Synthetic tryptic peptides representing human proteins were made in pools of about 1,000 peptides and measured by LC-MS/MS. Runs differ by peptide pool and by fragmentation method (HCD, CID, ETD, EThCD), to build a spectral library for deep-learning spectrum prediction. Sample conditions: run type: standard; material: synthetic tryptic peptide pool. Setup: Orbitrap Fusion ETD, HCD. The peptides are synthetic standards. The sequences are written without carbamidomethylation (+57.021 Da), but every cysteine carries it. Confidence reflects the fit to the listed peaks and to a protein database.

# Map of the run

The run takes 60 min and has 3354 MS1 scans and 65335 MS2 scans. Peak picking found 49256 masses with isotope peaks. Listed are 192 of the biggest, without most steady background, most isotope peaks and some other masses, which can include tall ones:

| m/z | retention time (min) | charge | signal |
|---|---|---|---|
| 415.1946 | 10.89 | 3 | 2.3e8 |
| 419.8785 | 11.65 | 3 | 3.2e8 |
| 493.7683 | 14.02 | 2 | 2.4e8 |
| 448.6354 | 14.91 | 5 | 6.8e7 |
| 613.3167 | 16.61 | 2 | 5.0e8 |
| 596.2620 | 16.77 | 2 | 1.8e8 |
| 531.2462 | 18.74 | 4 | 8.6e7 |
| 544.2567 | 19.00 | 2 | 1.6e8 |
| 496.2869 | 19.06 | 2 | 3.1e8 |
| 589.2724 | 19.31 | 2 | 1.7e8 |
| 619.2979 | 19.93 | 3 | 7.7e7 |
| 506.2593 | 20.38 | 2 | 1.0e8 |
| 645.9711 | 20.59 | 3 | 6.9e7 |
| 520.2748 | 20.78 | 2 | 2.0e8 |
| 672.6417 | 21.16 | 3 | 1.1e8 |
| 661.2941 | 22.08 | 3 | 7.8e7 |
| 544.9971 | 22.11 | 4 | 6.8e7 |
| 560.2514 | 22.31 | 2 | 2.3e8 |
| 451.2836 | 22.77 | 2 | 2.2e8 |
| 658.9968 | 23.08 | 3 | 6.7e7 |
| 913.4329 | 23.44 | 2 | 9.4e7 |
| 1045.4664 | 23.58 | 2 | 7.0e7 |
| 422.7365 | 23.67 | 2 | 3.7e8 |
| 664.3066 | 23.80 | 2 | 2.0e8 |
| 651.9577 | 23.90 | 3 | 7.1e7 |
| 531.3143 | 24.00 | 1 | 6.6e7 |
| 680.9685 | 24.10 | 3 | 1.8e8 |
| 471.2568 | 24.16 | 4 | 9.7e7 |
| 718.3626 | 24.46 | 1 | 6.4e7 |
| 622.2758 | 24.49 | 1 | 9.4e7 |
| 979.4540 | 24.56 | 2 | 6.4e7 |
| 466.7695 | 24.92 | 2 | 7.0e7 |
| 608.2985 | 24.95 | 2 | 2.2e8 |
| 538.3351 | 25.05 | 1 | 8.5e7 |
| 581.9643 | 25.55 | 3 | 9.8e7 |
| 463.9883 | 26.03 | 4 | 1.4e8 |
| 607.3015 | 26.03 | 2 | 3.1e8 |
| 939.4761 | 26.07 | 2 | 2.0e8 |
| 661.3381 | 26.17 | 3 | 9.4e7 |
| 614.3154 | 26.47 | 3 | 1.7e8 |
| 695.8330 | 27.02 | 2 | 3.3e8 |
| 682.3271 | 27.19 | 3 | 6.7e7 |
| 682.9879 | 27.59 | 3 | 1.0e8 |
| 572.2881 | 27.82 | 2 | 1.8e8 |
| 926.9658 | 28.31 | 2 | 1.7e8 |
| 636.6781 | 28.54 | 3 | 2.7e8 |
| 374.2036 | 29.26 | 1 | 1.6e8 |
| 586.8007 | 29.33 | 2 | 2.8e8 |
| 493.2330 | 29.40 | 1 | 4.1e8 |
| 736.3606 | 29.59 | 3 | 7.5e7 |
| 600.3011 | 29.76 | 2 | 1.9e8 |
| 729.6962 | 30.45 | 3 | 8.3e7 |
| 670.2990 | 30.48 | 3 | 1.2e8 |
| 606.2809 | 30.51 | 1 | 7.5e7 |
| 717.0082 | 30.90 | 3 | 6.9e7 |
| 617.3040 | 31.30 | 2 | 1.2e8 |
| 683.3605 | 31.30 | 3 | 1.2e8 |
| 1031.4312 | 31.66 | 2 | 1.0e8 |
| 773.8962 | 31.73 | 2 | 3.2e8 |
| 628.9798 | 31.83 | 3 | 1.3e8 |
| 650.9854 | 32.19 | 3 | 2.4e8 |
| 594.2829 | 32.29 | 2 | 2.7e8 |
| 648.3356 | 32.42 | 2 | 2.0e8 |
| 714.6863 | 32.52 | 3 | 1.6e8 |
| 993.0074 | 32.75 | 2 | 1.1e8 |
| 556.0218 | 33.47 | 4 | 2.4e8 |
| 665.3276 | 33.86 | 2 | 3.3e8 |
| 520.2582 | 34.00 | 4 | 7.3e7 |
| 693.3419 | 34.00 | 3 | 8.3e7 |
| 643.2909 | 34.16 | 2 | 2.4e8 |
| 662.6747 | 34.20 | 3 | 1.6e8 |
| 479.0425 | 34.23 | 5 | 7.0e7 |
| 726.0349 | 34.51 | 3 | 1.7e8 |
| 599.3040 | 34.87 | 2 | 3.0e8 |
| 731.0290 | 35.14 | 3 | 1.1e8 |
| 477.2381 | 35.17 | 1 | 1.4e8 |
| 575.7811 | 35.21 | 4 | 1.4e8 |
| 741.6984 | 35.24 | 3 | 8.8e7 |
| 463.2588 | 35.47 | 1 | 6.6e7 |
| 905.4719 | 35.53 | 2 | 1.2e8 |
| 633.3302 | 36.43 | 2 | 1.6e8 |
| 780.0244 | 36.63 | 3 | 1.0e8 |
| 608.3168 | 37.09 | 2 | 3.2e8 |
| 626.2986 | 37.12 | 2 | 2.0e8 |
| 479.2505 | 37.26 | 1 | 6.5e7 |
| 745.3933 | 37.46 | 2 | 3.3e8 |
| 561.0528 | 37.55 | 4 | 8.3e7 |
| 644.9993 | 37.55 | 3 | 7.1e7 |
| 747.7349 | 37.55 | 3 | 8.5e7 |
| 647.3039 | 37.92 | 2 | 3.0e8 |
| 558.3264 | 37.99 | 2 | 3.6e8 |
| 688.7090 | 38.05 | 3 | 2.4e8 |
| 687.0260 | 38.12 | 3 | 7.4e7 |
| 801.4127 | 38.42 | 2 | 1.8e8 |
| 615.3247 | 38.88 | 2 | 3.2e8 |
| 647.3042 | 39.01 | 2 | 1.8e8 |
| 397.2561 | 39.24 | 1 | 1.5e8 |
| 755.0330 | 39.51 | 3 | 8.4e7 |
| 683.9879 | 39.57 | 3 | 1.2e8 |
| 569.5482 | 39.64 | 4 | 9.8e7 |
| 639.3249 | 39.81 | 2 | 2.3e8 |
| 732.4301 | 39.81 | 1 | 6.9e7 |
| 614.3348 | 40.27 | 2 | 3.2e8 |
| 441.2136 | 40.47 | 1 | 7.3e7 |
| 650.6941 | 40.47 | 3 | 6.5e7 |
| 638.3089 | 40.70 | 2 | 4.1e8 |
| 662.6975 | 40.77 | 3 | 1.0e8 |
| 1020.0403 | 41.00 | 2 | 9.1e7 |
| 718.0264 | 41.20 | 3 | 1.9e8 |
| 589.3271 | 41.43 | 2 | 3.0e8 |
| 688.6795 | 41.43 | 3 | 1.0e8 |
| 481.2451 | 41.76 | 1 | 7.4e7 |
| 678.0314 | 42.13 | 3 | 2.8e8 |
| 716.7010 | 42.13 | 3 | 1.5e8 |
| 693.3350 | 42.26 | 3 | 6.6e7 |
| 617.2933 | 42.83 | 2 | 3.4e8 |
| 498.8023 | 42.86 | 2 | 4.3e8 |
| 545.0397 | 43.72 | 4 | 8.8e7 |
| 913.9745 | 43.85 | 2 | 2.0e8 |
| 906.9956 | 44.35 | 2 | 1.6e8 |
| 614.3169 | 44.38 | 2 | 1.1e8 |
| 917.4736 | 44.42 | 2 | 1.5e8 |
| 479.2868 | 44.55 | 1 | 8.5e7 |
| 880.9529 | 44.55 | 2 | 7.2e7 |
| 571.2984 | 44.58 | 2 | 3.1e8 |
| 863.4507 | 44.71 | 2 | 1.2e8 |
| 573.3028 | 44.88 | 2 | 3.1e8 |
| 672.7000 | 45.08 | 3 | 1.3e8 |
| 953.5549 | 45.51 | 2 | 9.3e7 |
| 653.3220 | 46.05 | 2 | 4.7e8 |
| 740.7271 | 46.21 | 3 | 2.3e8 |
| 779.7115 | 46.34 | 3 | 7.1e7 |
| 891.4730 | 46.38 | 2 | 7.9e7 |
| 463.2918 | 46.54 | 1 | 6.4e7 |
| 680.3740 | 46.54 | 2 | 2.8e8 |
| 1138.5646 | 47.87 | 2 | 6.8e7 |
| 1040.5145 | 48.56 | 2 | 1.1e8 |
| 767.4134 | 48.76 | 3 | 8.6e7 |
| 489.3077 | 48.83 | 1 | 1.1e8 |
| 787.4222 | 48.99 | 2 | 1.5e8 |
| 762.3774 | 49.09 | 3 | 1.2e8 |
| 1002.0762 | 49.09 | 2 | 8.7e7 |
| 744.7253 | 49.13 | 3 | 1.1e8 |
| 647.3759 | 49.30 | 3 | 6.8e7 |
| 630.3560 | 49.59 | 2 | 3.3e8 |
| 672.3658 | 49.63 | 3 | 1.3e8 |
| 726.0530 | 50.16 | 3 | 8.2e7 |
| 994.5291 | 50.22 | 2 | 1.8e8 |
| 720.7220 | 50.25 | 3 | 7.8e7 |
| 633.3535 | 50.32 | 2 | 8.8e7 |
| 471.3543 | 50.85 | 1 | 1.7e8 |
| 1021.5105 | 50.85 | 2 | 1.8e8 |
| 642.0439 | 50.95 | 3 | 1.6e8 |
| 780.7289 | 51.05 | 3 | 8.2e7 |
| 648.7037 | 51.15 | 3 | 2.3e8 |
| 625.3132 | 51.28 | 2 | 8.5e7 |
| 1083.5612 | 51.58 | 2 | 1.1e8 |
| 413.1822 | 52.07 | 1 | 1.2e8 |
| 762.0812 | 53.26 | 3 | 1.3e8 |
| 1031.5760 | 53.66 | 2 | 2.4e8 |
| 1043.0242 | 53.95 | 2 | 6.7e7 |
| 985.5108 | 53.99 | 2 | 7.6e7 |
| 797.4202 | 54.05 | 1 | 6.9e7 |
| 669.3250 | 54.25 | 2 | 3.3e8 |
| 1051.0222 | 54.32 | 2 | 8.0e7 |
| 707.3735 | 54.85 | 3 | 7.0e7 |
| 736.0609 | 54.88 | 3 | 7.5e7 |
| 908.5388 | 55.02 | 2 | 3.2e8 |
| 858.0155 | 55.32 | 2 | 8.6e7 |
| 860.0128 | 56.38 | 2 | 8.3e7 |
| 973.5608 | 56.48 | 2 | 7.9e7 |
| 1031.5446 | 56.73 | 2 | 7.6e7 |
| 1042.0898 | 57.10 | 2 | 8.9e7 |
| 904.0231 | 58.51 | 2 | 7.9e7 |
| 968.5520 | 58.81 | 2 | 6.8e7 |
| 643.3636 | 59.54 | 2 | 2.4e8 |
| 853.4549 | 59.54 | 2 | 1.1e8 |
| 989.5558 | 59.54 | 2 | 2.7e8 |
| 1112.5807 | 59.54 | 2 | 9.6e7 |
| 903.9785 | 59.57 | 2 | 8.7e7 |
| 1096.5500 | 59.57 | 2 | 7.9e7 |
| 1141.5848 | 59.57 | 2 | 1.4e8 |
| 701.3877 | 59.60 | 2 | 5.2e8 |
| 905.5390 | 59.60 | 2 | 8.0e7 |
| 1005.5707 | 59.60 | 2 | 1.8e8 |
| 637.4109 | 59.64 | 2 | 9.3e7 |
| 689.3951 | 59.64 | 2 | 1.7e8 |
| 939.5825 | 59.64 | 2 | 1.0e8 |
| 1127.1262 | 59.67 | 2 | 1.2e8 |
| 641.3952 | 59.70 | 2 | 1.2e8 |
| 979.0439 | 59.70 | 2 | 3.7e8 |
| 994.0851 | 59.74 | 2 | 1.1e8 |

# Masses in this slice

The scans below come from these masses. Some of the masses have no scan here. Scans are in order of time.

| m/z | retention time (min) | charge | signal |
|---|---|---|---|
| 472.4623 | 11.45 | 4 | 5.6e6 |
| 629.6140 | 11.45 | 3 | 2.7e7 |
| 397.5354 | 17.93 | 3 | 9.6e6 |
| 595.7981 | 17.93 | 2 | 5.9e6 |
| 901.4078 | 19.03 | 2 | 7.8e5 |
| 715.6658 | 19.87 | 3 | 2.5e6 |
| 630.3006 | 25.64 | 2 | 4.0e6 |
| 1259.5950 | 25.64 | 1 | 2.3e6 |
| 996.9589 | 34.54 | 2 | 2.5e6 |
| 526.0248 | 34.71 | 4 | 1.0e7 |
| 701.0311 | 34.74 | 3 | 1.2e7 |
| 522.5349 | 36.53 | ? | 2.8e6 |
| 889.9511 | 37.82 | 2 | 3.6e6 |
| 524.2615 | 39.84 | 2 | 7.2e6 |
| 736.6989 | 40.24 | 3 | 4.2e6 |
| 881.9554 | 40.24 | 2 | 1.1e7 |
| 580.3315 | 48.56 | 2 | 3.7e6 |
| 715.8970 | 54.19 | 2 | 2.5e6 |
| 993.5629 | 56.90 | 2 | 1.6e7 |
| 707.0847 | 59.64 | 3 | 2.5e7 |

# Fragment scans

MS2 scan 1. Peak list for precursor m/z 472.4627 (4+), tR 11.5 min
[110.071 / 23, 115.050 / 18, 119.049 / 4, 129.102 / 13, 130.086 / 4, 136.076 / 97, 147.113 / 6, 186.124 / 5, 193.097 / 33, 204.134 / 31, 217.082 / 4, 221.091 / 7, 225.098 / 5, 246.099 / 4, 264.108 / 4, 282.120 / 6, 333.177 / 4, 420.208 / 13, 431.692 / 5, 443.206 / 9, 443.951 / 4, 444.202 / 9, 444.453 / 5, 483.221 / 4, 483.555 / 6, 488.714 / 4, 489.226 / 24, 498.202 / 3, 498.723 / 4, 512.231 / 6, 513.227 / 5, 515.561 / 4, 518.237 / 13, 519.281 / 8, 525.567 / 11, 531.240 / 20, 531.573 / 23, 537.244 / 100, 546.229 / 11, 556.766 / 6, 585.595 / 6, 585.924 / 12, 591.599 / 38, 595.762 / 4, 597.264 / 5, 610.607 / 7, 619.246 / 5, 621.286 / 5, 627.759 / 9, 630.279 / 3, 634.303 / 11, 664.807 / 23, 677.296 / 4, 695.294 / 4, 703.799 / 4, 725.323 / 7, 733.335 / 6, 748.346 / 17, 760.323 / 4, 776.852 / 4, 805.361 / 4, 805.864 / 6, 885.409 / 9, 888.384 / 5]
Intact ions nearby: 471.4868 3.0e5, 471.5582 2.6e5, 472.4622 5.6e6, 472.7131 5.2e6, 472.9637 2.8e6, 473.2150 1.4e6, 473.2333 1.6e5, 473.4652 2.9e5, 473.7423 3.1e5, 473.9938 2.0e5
Sequences that fit:
  GGYGSHSEVQHNDVSEGK | 0.99
Peak assignments: 110.071 immonium H; 115.050 b2; 129.102 y1-H2O; 130.086 y1-NH3; 136.076 immonium Y; 147.113 y1; 186.124 y2-H2O; 193.097 internal-GY-CO; 204.134 y2; 217.082 internal-SE; 221.091 internal-GY; 225.098 internal-SH; 264.108 internal-GSH-H2O; 282.120 internal-GSH; 333.177 y3; 420.208 y4; 443.206 y8^2; 443.951 y16^4; 444.202 internal-SEVQ; 489.226 y13^3; 498.723 y9-NH3^2; 518.237 y14^3; 519.281 y5; 537.244 y15^3; 556.766 y10^2; 591.599 y16^3; 610.607 y17^3; 621.286 y11^2; 634.303 y6; 664.807 y12^2; 733.335 y13^2; 748.346 y7; 776.852 y14^2; 805.361 y15^2; 805.864 y15^2 M+1; 885.409 y8

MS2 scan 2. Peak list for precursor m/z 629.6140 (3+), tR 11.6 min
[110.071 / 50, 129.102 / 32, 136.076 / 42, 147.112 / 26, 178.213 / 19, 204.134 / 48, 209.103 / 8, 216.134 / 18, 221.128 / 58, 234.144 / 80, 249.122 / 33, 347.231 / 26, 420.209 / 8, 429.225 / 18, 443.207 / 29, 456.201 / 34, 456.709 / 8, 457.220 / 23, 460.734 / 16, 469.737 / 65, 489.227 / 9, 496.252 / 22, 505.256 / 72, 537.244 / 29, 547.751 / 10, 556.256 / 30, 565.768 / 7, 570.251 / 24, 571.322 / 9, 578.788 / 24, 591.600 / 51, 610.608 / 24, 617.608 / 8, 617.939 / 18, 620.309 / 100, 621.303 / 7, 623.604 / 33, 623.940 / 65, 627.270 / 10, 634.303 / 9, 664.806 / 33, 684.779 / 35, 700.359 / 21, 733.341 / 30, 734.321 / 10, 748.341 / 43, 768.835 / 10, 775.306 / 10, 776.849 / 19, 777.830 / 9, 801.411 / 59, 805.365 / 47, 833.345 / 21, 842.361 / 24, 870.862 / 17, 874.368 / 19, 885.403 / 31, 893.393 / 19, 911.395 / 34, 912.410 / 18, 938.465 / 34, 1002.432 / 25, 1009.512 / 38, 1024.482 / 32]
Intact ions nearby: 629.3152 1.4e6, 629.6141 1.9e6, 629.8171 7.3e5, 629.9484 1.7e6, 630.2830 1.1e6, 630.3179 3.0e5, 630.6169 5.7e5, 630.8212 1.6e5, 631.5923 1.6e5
The same neutral mass as scan 1, at another charge and at about the same time. Recurring here: that scan's y8^2, y12^2, y13^2, y14^2, y15^2, y15^3, y16^3 and y17^3.
Sequences that fit:
  GGYGSHSEVQHNDVSEGK | 0.99
Peak assignments: 110.071 immonium H; 129.102 y1-H2O; 136.076 immonium Y; 147.112 y1; 204.134 y2; 420.209 y4; 443.207 y8^2; 537.244 y15^3; 570.251 b11^2; 591.600 y16^3; 610.608 y17^3; 621.303 y11^2; 623.604 precursor-H2O^3; 623.940 precursor-NH3^3; 627.270 b12^2; 634.303 y6; 664.806 y12^2; 684.779 b13^2; 733.341 y13^2; 734.321 b14^2; 748.341 y7; 768.835 b15-H2O^2; 775.306 b8; 776.849 y14^2; 777.830 b15^2; 805.365 y15^2; 833.345 b16-H2O^2; 842.361 b16^2; 870.862 b17^2; 874.368 b9; 885.403 y8; 1002.432 b10

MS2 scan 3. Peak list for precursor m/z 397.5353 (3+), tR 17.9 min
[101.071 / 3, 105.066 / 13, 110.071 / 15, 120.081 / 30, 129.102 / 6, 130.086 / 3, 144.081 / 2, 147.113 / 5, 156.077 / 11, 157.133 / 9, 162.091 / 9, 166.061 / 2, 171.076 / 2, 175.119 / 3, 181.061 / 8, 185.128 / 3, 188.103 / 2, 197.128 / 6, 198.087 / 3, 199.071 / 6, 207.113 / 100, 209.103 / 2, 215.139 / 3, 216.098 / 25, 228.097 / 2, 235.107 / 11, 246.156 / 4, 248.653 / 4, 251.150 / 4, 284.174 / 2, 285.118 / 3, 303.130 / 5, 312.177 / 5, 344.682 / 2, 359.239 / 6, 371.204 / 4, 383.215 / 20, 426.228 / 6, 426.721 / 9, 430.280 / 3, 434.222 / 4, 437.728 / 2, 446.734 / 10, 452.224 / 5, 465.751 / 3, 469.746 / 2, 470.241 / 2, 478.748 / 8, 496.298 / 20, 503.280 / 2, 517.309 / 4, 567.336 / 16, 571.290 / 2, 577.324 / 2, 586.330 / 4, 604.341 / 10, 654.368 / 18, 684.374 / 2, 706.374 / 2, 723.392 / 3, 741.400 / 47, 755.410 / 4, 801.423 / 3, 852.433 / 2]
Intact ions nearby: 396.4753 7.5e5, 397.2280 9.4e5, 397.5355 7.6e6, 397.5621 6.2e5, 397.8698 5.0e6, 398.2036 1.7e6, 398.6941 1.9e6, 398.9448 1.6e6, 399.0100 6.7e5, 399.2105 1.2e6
Sequences that fit:
  SFSQSSALARH | 0.99
Peak assignments: 101.071 immonium Q; 110.071 immonium H; 120.081 immonium F; 156.077 y1; 157.133 internal-AL-CO; 185.128 internal-AL; 188.103 internal-SQ-CO; 198.087 internal-SQ-H2O; 207.113 a2; 216.098 internal-SQ; 235.107 b2; 248.653 y4^2; 284.174 y5^2; 285.118 internal-SQS-H2O; 303.130 internal-SQS; 312.177 y2; 371.204 y7^2; 383.215 y3; 426.228 y8-H2O^2; 426.721 y8-NH3^2; 469.746 y9-H2O^2; 470.241 y9-H2O^2 M+1; 478.748 y9^2; 496.298 y4; 567.336 y5; 654.368 y6; 723.392 y7-H2O; 741.400 y7; 852.433 y8-NH3

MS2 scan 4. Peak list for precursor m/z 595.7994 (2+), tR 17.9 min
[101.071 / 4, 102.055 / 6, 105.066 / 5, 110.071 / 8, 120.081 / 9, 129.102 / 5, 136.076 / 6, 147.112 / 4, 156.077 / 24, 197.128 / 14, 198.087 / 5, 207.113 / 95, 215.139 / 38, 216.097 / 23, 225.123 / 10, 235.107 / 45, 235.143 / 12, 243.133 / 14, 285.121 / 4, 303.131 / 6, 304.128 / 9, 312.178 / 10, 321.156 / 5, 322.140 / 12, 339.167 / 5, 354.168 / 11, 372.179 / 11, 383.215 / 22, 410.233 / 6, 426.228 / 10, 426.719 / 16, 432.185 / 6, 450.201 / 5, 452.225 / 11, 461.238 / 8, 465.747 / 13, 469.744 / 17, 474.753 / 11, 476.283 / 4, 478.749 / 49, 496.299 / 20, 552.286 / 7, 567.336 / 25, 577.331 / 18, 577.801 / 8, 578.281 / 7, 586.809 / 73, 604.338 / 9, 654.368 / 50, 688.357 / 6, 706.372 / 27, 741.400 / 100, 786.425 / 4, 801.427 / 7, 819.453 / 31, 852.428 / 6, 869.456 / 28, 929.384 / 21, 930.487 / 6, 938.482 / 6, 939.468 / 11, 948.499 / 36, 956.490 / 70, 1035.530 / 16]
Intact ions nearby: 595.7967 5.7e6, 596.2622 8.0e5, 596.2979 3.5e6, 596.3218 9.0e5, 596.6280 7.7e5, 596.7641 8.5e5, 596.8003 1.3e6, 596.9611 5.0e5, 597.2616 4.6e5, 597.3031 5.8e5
Same neutral mass as scan 3, in a different charge state and at about the same time. Shared peaks include that scan's y1, y2, y3, y4, y5, y6, y7 and y9^2.
Sequences that fit:
  SFSQSSALARH | 0.99
Peak assignments: 101.071 immonium Q; 110.071 immonium H; 120.081 immonium F; 156.077 y1; 198.087 internal-SQ-H2O; 207.113 a2; 216.097 internal-SQ; 235.107 b2; 285.121 internal-SQS-H2O; 303.131 internal-SQS; 304.128 b3-H2O; 312.178 y2; 322.140 b3; 383.215 y3; 426.228 y8-H2O^2; 426.719 y8-NH3^2; 432.185 b4-H2O; 450.201 b4; 469.744 y9-H2O^2; 478.749 y9^2; 496.299 y4; 552.286 y10^2; 567.336 y5; 654.368 y6; 741.400 y7; 852.428 y8-NH3; 869.456 y8; 938.482 y9-H2O; 939.468 y9-NH3; 956.490 y9; 1035.530 b10

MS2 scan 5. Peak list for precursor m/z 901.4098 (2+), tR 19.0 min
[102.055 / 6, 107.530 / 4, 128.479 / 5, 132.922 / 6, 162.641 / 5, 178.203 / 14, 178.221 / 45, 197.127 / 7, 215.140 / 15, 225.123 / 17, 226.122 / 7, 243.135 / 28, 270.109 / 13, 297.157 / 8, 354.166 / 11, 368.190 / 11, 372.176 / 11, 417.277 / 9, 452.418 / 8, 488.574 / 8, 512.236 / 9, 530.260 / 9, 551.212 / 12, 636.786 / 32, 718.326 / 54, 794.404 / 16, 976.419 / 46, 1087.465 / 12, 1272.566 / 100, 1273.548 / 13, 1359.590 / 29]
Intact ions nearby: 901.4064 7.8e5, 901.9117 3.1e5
Sequences that fit:
  ELEASPAQSGNPEETDK | 0.90
Peak assignments: 102.055 a1; 215.140 a2; 225.123 b2-H2O; 243.135 b2; 297.157 internal-PAQ; 354.166 b3-H2O; 372.176 b3; 512.236 b5-H2O; 636.786 y12^2; 718.326 y6; 976.419 y9; 1087.465 y10-NH3; 1272.566 y12; 1273.548 y12 M+1; 1359.590 y13

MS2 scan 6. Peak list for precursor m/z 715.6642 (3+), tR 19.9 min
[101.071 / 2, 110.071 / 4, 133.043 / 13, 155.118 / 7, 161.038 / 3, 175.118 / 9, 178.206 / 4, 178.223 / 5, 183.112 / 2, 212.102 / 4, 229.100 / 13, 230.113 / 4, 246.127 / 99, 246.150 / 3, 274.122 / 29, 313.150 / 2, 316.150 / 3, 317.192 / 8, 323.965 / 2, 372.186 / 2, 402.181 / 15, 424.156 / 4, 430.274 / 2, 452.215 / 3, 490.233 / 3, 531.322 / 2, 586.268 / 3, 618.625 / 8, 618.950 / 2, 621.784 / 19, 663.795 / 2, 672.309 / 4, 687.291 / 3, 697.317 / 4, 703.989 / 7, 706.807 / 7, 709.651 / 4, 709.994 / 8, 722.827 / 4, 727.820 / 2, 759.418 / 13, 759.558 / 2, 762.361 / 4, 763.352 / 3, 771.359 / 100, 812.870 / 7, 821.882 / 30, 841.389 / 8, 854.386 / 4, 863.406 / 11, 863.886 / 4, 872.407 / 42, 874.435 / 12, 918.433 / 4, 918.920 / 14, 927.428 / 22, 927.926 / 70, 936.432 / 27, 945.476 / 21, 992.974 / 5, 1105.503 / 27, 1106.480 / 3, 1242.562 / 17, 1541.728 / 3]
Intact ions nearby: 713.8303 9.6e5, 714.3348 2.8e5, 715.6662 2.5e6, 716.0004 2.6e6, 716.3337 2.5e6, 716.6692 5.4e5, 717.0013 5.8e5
Sequences that fit:
  CLQTTPTTHCADNNTIAAR | 0.99
Peak assignments: 101.071 immonium Q; 110.071 immonium H; 133.043 a1; 175.118 y1; 212.102 internal-QT-H2O; 230.113 internal-QT; 246.127 a2; 274.122 b2; 317.192 y3; 402.181 b3; 430.274 y4; 531.322 y5; 586.268 b5-H2O; 621.784 y11^2; 663.795 y12-NH3^2; 672.309 y12^2; 709.994 precursor-NH3^3; 722.827 y13^2; 759.418 y7; 762.361 y14-H2O^2; 771.359 y14^2; 812.870 y15-H2O^2; 821.882 y15^2; 863.406 y16-H2O^2; 863.886 y16-NH3^2; 872.407 y16^2; 874.435 y8; 927.926 y17-NH3^2; 936.432 y17^2; 945.476 y9; 992.974 y18^2; 1105.503 y10; 1242.562 y11

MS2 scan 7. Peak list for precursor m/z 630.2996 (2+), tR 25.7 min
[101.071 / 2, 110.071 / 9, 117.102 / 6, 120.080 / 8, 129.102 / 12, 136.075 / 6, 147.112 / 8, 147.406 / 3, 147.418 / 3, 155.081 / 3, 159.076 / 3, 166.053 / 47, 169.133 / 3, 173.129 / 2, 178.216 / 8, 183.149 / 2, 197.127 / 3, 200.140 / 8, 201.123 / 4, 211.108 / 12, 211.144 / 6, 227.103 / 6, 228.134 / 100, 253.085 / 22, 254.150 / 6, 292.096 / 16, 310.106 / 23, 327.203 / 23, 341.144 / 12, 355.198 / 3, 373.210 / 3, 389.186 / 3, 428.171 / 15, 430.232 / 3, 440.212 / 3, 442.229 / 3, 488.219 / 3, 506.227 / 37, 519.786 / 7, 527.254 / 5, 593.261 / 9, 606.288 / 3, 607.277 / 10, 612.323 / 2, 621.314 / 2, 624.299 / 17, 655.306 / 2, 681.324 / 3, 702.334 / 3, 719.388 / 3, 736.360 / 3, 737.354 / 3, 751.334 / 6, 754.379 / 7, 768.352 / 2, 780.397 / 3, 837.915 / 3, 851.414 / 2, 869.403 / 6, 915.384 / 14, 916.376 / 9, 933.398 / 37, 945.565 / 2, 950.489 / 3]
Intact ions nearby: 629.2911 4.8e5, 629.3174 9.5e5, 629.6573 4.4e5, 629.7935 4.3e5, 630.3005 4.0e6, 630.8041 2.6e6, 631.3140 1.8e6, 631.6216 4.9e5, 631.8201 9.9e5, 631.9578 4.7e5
Sequences that fit:
  VQVPENSPVGSM(+15.99) | 0.99
Peak assignments: 101.071 immonium Q; 166.053 y1; 169.133 internal-VP-CO; 197.127 internal-VP; 200.140 a2; 211.108 b2-NH3; 227.103 internal-PE; 228.134 b2; 253.085 y2; 254.150 internal-PVG; 292.096 y3-H2O; 310.106 y3; 327.203 b3; 341.144 internal-PEN; 428.171 internal-PENS; 440.212 internal-VPEN; 442.229 y5-CH4SO; 488.219 y5-H2O; 506.227 y5; 593.261 y6; 624.299 internal-PENSPV; 736.360 b7-H2O; 754.379 b7; 869.403 y9-CH4SO; 915.384 y9-H2O; 916.376 y9-NH3; 933.398 y9; 950.489 b9

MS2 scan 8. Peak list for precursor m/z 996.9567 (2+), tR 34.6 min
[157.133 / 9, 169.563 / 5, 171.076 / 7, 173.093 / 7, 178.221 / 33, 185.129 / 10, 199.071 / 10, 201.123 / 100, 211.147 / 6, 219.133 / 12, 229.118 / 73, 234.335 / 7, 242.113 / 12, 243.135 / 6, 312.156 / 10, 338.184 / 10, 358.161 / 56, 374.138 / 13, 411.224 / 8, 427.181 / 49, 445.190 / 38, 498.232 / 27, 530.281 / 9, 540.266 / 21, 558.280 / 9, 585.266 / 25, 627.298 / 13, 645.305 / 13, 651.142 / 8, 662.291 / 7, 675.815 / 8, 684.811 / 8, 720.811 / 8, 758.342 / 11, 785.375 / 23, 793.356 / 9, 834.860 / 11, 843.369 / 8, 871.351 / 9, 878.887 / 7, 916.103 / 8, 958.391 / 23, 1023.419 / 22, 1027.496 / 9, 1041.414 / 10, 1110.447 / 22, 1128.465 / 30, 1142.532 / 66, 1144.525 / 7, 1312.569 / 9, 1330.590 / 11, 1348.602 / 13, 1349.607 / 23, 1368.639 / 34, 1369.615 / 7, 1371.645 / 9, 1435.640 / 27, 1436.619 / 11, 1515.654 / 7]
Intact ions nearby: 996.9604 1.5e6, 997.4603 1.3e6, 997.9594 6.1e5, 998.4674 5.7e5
Sequences that fit:
  DLESLSPREDPEM(+15.99)STALS | 0.99
Peak assignments: 157.133 internal-AL-CO; 173.093 internal-TA; 185.129 internal-AL; 201.123 a2; 219.133 y2; 229.118 b2; 243.135 internal-LE; 358.161 b3; 374.138 internal-PEM(+15.99); 427.181 b4-H2O; 445.190 b4; 498.232 internal-PRED; 530.281 a5; 540.266 b5-H2O; 558.280 b5; 627.298 b6-H2O; 645.305 b6; 675.815 b12-H2O^2; 684.811 b12^2; 758.342 b13^2; 843.369 b15-H2O^2; 878.887 b16-H2O^2; 1027.496 b9; 1142.532 b10; 1330.590 y12-H2O; 1348.602 y12; 1368.639 b12; 1371.645 y13-CH4SO; 1435.640 y13; 1515.654 b13

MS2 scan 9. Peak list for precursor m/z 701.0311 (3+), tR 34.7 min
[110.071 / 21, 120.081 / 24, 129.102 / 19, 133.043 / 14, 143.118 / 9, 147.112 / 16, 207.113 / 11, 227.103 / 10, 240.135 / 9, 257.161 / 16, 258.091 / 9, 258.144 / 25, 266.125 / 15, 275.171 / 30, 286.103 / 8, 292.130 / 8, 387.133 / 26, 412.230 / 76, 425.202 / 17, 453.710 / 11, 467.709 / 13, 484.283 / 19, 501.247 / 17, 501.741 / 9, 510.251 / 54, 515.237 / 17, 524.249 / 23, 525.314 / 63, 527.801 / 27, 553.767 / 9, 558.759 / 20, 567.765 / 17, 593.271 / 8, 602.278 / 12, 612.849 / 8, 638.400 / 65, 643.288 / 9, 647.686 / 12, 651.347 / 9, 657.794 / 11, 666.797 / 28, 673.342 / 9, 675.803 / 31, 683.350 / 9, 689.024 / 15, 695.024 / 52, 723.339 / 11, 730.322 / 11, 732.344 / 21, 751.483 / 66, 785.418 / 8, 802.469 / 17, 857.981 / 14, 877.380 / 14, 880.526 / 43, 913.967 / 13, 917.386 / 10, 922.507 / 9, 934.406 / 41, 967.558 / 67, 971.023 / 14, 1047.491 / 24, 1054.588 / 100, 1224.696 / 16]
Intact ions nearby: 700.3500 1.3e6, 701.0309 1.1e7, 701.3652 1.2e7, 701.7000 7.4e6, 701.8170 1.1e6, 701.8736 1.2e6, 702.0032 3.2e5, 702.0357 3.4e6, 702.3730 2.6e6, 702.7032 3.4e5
Sequences that fit:
  PECKQSFGLSSELLLHQK | 0.99
Peak assignments: 110.071 immonium H; 120.081 immonium F; 129.102 y1-H2O; 133.043 immonium C(cam); 147.112 y1; 227.103 b2; 257.161 y2-H2O; 258.144 y2-NH3; 266.125 internal-HQ; 275.171 y2; 292.130 internal-SFG; 387.133 b3; 412.230 y3; 467.709 b8^2; 484.283 y8^2; 524.249 b9^2; 525.314 y4; 527.801 y9^2; 558.759 b10-H2O^2; 567.765 b10^2; 602.278 b11-H2O^2; 612.849 y11^2; 638.400 y5; 643.288 b5; 666.797 b12-H2O^2; 675.803 b12^2; 695.024 precursor-H2O^3; 723.339 b13-H2O^2; 730.322 b6; 732.344 b13^2; 751.483 y6; 785.418 y14-NH3^2; 857.981 y15^2; 877.380 b7; 880.526 y7; 913.967 b16^2; 917.386 b8-NH3; 934.406 b8; 967.558 y8; 1047.491 b9; 1054.588 y9; 1224.696 y11

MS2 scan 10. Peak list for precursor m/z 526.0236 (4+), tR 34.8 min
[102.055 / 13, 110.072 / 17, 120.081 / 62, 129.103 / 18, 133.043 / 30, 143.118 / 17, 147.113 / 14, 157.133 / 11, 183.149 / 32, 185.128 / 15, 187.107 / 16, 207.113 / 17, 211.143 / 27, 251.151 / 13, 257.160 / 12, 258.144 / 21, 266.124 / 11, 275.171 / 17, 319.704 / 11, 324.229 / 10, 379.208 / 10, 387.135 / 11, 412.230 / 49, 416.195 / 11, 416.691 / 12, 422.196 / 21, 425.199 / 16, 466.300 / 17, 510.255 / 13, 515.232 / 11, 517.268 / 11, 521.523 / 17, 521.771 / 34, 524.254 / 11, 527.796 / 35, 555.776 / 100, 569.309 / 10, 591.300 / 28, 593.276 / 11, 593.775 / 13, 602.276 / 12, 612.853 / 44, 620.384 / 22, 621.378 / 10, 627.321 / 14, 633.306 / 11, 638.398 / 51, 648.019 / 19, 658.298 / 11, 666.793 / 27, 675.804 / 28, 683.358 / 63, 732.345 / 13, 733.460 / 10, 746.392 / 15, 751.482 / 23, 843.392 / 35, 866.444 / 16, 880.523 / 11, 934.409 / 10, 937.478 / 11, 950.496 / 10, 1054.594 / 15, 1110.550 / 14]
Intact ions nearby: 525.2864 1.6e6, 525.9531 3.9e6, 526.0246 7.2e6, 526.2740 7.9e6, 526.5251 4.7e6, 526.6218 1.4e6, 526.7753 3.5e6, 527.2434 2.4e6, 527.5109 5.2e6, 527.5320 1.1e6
Same neutral mass as scan 9, in a different charge state and at about the same time. The peaks in common include scan 9's y2, y3, y5, y6, y7, y9, y9^2 and y11^2.
Sequences that fit:
  PECKQSFGLSSELLLHQK | 0.99
Peak assignments: 102.055 immonium E; 110.072 immonium H; 120.081 immonium F; 129.103 y1-H2O; 133.043 immonium C(cam); 147.113 y1; 251.151 internal-LH; 257.160 y2-H2O; 258.144 y2-NH3; 266.124 internal-HQ; 275.171 y2; 319.704 y5^2; 379.208 internal-LHQ; 387.135 b3; 412.230 y3; 515.232 b4; 521.523 precursor-H2O^4; 521.771 precursor-NH3^4; 524.254 b9^2; 527.796 y9^2; 602.276 b11-H2O^2; 612.853 y11^2; 621.378 y5-NH3; 638.398 y5; 666.793 b12-H2O^2; 675.804 b12^2; 732.345 b13^2; 751.482 y6; 880.523 y7; 934.409 b8; 1054.594 y9

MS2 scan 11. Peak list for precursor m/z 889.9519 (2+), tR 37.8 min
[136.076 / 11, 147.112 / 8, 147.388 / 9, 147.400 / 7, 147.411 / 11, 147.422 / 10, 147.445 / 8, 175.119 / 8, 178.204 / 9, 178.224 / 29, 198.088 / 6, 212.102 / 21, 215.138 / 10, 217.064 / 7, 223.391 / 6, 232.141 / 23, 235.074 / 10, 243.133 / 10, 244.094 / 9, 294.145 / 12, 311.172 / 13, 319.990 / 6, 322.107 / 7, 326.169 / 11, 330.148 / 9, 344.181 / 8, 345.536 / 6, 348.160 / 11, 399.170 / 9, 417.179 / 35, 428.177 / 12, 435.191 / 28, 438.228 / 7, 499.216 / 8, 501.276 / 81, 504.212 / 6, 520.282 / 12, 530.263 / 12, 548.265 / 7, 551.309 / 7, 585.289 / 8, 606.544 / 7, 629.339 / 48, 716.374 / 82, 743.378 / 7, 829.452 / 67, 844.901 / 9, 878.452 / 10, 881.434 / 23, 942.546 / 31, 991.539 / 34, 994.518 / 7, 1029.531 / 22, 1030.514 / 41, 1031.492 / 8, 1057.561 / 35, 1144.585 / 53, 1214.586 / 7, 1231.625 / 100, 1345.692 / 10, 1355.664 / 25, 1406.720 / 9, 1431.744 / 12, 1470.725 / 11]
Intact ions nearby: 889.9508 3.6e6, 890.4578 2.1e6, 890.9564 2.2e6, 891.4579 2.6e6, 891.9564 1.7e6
Sequences that fit:
  LSM(+15.99)SLSSDILSGAPTAGR | 0.99
Peak assignments: 175.119 y1; 217.064 internal-SM(+15.99)-H2O; 232.141 y2; 235.074 internal-SM(+15.99); 322.107 internal-SM(+15.99)S; 330.148 b3-H2O; 348.160 b3; 417.179 b4-H2O; 435.191 b4; 501.276 y5; 520.282 y11-H2O^2; 530.263 b5-H2O; 548.265 b5; 629.339 y7; 716.374 y8; 829.452 y9; 881.434 precursor-NH3^2; 942.546 y10; 1057.561 y11; 1144.585 y12; 1214.586 y13-NH3; 1231.625 y13; 1431.744 y15

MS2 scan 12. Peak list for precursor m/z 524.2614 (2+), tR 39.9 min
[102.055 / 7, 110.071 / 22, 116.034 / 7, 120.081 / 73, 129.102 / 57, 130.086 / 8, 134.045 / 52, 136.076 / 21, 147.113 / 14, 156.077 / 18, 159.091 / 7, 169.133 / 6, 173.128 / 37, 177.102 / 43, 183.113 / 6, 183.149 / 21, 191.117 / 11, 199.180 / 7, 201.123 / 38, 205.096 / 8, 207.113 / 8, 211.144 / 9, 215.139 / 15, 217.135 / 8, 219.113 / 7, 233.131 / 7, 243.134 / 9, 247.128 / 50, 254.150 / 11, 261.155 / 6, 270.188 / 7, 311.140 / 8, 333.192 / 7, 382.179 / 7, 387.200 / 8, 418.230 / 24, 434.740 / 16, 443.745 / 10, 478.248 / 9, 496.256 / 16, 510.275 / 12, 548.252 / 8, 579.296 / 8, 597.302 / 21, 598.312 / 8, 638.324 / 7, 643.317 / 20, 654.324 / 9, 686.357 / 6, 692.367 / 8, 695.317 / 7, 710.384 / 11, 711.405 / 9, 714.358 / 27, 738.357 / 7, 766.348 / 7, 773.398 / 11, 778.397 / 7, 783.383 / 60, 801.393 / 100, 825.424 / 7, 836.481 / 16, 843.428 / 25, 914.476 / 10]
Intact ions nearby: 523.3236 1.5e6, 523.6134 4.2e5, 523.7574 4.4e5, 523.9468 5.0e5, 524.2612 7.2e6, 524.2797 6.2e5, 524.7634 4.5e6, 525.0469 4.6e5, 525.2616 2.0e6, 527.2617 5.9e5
Sequences that fit:
  GFKYFASLD | 0.99
Peak assignments: 116.034 y1-H2O; 120.081 immonium F; 134.045 y1; 136.076 immonium Y; 173.128 internal-SL-CO; 177.102 a2; 183.113 internal-SL-H2O; 191.117 internal-FA-CO; 201.123 internal-SL; 205.096 b2; 219.113 internal-FA; 247.128 y2; 311.140 internal-YF; 333.192 b3; 382.179 internal-YFA; 478.248 b4-H2O; 496.256 b4; 510.275 internal-KYFA; 643.317 b5; 686.357 a6; 714.358 b6; 773.398 a7; 783.383 b7-H2O; 801.393 b7; 825.424 y7-H2O; 843.428 y7; 914.476 b8

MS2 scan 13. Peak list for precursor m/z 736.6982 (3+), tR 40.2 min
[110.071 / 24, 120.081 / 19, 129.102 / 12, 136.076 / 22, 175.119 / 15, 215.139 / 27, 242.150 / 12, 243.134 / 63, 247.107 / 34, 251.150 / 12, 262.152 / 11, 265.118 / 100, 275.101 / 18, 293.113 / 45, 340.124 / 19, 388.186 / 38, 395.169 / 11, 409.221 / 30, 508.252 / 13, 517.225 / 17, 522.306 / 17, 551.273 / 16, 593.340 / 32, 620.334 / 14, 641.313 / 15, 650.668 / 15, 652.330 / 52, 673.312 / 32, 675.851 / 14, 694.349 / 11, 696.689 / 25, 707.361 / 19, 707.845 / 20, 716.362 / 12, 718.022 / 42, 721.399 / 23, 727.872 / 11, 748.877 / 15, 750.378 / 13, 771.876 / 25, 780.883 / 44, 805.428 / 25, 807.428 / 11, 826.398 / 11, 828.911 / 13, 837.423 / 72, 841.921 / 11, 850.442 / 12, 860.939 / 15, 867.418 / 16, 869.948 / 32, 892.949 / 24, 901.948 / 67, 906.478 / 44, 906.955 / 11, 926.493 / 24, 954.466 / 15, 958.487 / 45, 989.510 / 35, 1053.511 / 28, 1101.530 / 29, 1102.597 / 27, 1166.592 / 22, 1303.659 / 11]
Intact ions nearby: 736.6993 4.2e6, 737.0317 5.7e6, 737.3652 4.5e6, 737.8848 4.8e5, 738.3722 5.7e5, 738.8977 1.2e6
Sequences that fit:
  YLEEIEQHLM(+15.99)GQQALFSR | 0.75
  YELEIEQHLM(+15.99)GQQALFSR | 0.20
The peaks leave doubt about the order of one residue pair.
Peak assignments under the best match: 110.071 immonium H; 120.081 immonium F; 136.076 immonium Y; 175.119 y1; 215.139 internal-LE-CO; 243.134 internal-LE; 251.150 internal-HL; 262.152 y2; 388.186 b3-H2O; 395.169 internal-EQH; 409.221 y3; 508.252 internal-IEQH; 517.225 b4-H2O; 522.306 y4; 593.340 y5; 620.334 y11-CH4SO^2; 652.330 y11^2; 707.361 y12-H2O^2; 707.845 y12-NH3^2; 716.362 y12^2; 721.399 y6; 748.877 y13-CH4SO^2; 771.876 y13-H2O^2; 780.883 y13^2; 805.428 y14-CH4SO^2; 828.911 y14-NH3^2; 837.423 y14^2; 869.948 y15-CH4SO^2; 892.949 y15-H2O^2; 901.948 y15^2; 906.478 y8; 989.510 y9-CH4SO; 1053.511 y9; 1102.597 y10-CH4SO; 1166.592 y10; 1303.659 y11

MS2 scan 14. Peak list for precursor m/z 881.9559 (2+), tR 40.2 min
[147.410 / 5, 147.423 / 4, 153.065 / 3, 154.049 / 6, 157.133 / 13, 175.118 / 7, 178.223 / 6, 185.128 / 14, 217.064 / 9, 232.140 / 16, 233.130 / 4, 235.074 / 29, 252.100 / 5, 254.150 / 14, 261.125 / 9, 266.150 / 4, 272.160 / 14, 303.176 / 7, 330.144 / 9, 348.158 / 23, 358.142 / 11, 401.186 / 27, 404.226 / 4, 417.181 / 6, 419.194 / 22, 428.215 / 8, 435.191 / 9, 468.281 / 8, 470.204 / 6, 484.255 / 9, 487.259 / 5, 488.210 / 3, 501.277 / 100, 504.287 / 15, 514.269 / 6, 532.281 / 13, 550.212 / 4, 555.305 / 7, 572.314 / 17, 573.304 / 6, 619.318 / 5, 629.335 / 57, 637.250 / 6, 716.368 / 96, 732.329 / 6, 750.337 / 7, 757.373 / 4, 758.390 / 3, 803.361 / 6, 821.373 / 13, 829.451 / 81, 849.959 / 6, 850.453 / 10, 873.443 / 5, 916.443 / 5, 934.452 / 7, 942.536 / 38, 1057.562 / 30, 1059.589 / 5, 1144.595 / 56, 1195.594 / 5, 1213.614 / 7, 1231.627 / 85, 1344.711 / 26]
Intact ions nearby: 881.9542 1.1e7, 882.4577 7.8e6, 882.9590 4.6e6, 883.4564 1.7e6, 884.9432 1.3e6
Against scan 11, this peptide measures about 15.99 Da lighter. Recurring here: that scan's y5, y7, y8, y9, y10, y11, y12 and y13. Moved by the same mass: scan 11's b4 to 419.194, b5 to 532.281.
Sequences that fit:
  LSMSLSSDILSGAPTAGR | 0.99
Peak assignments: 175.118 y1; 232.140 y2; 303.176 y3; 401.186 b4-H2O; 404.226 y4; 419.194 b4; 484.255 y5-NH3; 501.277 y5; 504.287 a5; 514.269 b5-H2O; 532.281 b5; 572.314 y6; 629.335 y7; 716.368 y8; 803.361 b8-H2O; 821.373 b8; 829.451 y9; 873.443 precursor-NH3^2; 916.443 b9-H2O; 934.452 b9; 942.536 y10; 1057.562 y11; 1144.595 y12; 1213.614 y13-H2O; 1231.627 y13; 1344.711 y14

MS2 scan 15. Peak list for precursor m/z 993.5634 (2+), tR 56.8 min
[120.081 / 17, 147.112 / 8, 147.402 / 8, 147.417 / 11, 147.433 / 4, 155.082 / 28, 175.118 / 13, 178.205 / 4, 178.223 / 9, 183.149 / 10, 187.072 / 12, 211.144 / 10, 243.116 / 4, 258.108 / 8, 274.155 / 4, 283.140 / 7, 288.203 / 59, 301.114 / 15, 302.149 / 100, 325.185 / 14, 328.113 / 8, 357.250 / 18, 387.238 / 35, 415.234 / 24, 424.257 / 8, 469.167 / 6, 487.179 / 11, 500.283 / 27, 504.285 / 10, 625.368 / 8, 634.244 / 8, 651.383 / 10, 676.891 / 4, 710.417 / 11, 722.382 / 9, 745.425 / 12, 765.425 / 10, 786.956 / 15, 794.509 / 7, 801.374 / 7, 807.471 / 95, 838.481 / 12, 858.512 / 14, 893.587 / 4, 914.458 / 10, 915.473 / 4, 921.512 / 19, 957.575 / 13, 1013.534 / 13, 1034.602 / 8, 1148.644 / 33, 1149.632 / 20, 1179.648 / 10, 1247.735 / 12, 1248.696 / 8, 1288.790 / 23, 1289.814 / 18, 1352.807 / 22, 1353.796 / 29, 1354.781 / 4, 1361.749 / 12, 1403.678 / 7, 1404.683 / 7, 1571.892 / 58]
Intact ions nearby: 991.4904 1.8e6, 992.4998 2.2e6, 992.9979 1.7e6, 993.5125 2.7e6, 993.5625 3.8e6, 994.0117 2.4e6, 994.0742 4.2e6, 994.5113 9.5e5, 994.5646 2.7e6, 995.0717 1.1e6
Sequences that fit:
  GFLPPLNVNLNPPIPDIR | 0.75
  GFPLPLNVNLNPPIPDIR | 0.25
The peaks leave doubt about the order of one residue pair.
Peak assignments under the best match: 120.081 immonium F; 175.118 y1; 183.149 internal-LP-CO; 211.144 internal-LP; 288.203 y2; 325.185 internal-PLN; 387.238 a4; 415.234 b4; 424.257 internal-PLNV; 500.283 y4; 625.368 b6; 651.383 internal-PLNVNL; 710.417 y6; 722.382 b7-NH3; 807.471 y7; 838.481 b8; 921.512 y8; 1034.602 y9; 1148.644 y10; 1149.632 y10 M+1; 1179.648 b11; 1361.749 y12; 1571.892 y14

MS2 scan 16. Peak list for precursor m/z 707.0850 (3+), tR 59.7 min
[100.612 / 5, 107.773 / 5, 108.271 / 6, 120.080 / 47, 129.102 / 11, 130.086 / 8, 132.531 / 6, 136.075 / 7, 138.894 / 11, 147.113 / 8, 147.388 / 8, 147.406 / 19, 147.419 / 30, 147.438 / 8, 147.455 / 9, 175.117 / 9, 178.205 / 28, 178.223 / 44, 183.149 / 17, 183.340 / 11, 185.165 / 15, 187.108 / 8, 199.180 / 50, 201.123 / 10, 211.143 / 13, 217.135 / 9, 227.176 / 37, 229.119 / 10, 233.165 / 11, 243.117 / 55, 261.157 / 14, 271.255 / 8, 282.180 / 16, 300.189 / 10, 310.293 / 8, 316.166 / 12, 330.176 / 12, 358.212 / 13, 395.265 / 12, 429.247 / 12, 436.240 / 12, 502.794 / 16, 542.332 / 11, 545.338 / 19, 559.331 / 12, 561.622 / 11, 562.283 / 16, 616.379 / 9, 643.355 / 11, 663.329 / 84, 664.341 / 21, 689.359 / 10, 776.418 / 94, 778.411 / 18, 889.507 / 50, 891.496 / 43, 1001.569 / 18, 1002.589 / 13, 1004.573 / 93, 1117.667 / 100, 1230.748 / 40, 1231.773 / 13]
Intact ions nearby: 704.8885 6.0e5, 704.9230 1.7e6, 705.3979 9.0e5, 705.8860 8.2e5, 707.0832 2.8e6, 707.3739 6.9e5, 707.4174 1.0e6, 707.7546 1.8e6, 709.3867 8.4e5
Sequences that fit:
  LEGVEHLLLLLLLTDVNSK | 0.99
Peak assignments: 129.102 y1-H2O; 130.086 y1-NH3; 147.113 y1; 199.180 internal-LL-CO; 201.123 internal-VE-CO; 227.176 internal-LL; 229.119 internal-VE; 330.176 y3-H2O; 429.247 y4-H2O; 502.794 b9^2; 559.331 b10^2; 562.283 y5; 663.329 y6; 664.341 y6 M+1; 776.418 y7; 778.411 b7; 889.507 y8; 891.496 b8; 1002.589 y9; 1004.573 b9; 1117.667 b10; 1230.748 b11

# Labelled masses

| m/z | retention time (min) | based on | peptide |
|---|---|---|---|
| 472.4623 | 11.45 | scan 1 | GGYGSHSEVQHNDVSEGK |
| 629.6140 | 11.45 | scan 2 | GGYGSHSEVQHNDVSEGK |
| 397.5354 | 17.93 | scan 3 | SFSQSSALARH |
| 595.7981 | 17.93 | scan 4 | SFSQSSALARH |
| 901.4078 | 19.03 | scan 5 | ELEASPAQSGNPEETDK |
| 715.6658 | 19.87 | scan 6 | CLQTTPTTHCADNNTIAAR |
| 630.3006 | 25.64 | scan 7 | VQVPENSPVGSM(+15.99) |
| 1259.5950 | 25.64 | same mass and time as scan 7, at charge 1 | VQVPENSPVGSM(+15.99) |
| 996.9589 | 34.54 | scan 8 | DLESLSPREDPEM(+15.99)STALS |
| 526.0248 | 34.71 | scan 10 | PECKQSFGLSSELLLHQK |
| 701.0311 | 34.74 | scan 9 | PECKQSFGLSSELLLHQK |
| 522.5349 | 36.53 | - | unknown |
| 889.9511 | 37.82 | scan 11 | LSM(+15.99)SLSSDILSGAPTAGR |
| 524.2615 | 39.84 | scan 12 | GFKYFASLD |
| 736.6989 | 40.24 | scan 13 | YLEEIEQHLM(+15.99)GQQALFSR (uncertain) |
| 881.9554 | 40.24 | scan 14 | LSMSLSSDILSGAPTAGR |
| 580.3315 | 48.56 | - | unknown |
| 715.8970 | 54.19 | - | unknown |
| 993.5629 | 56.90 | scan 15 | GFLPPLNVNLNPPIPDIR (uncertain) |
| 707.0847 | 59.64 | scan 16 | LEGVEHLLLLLLLTDVNSK |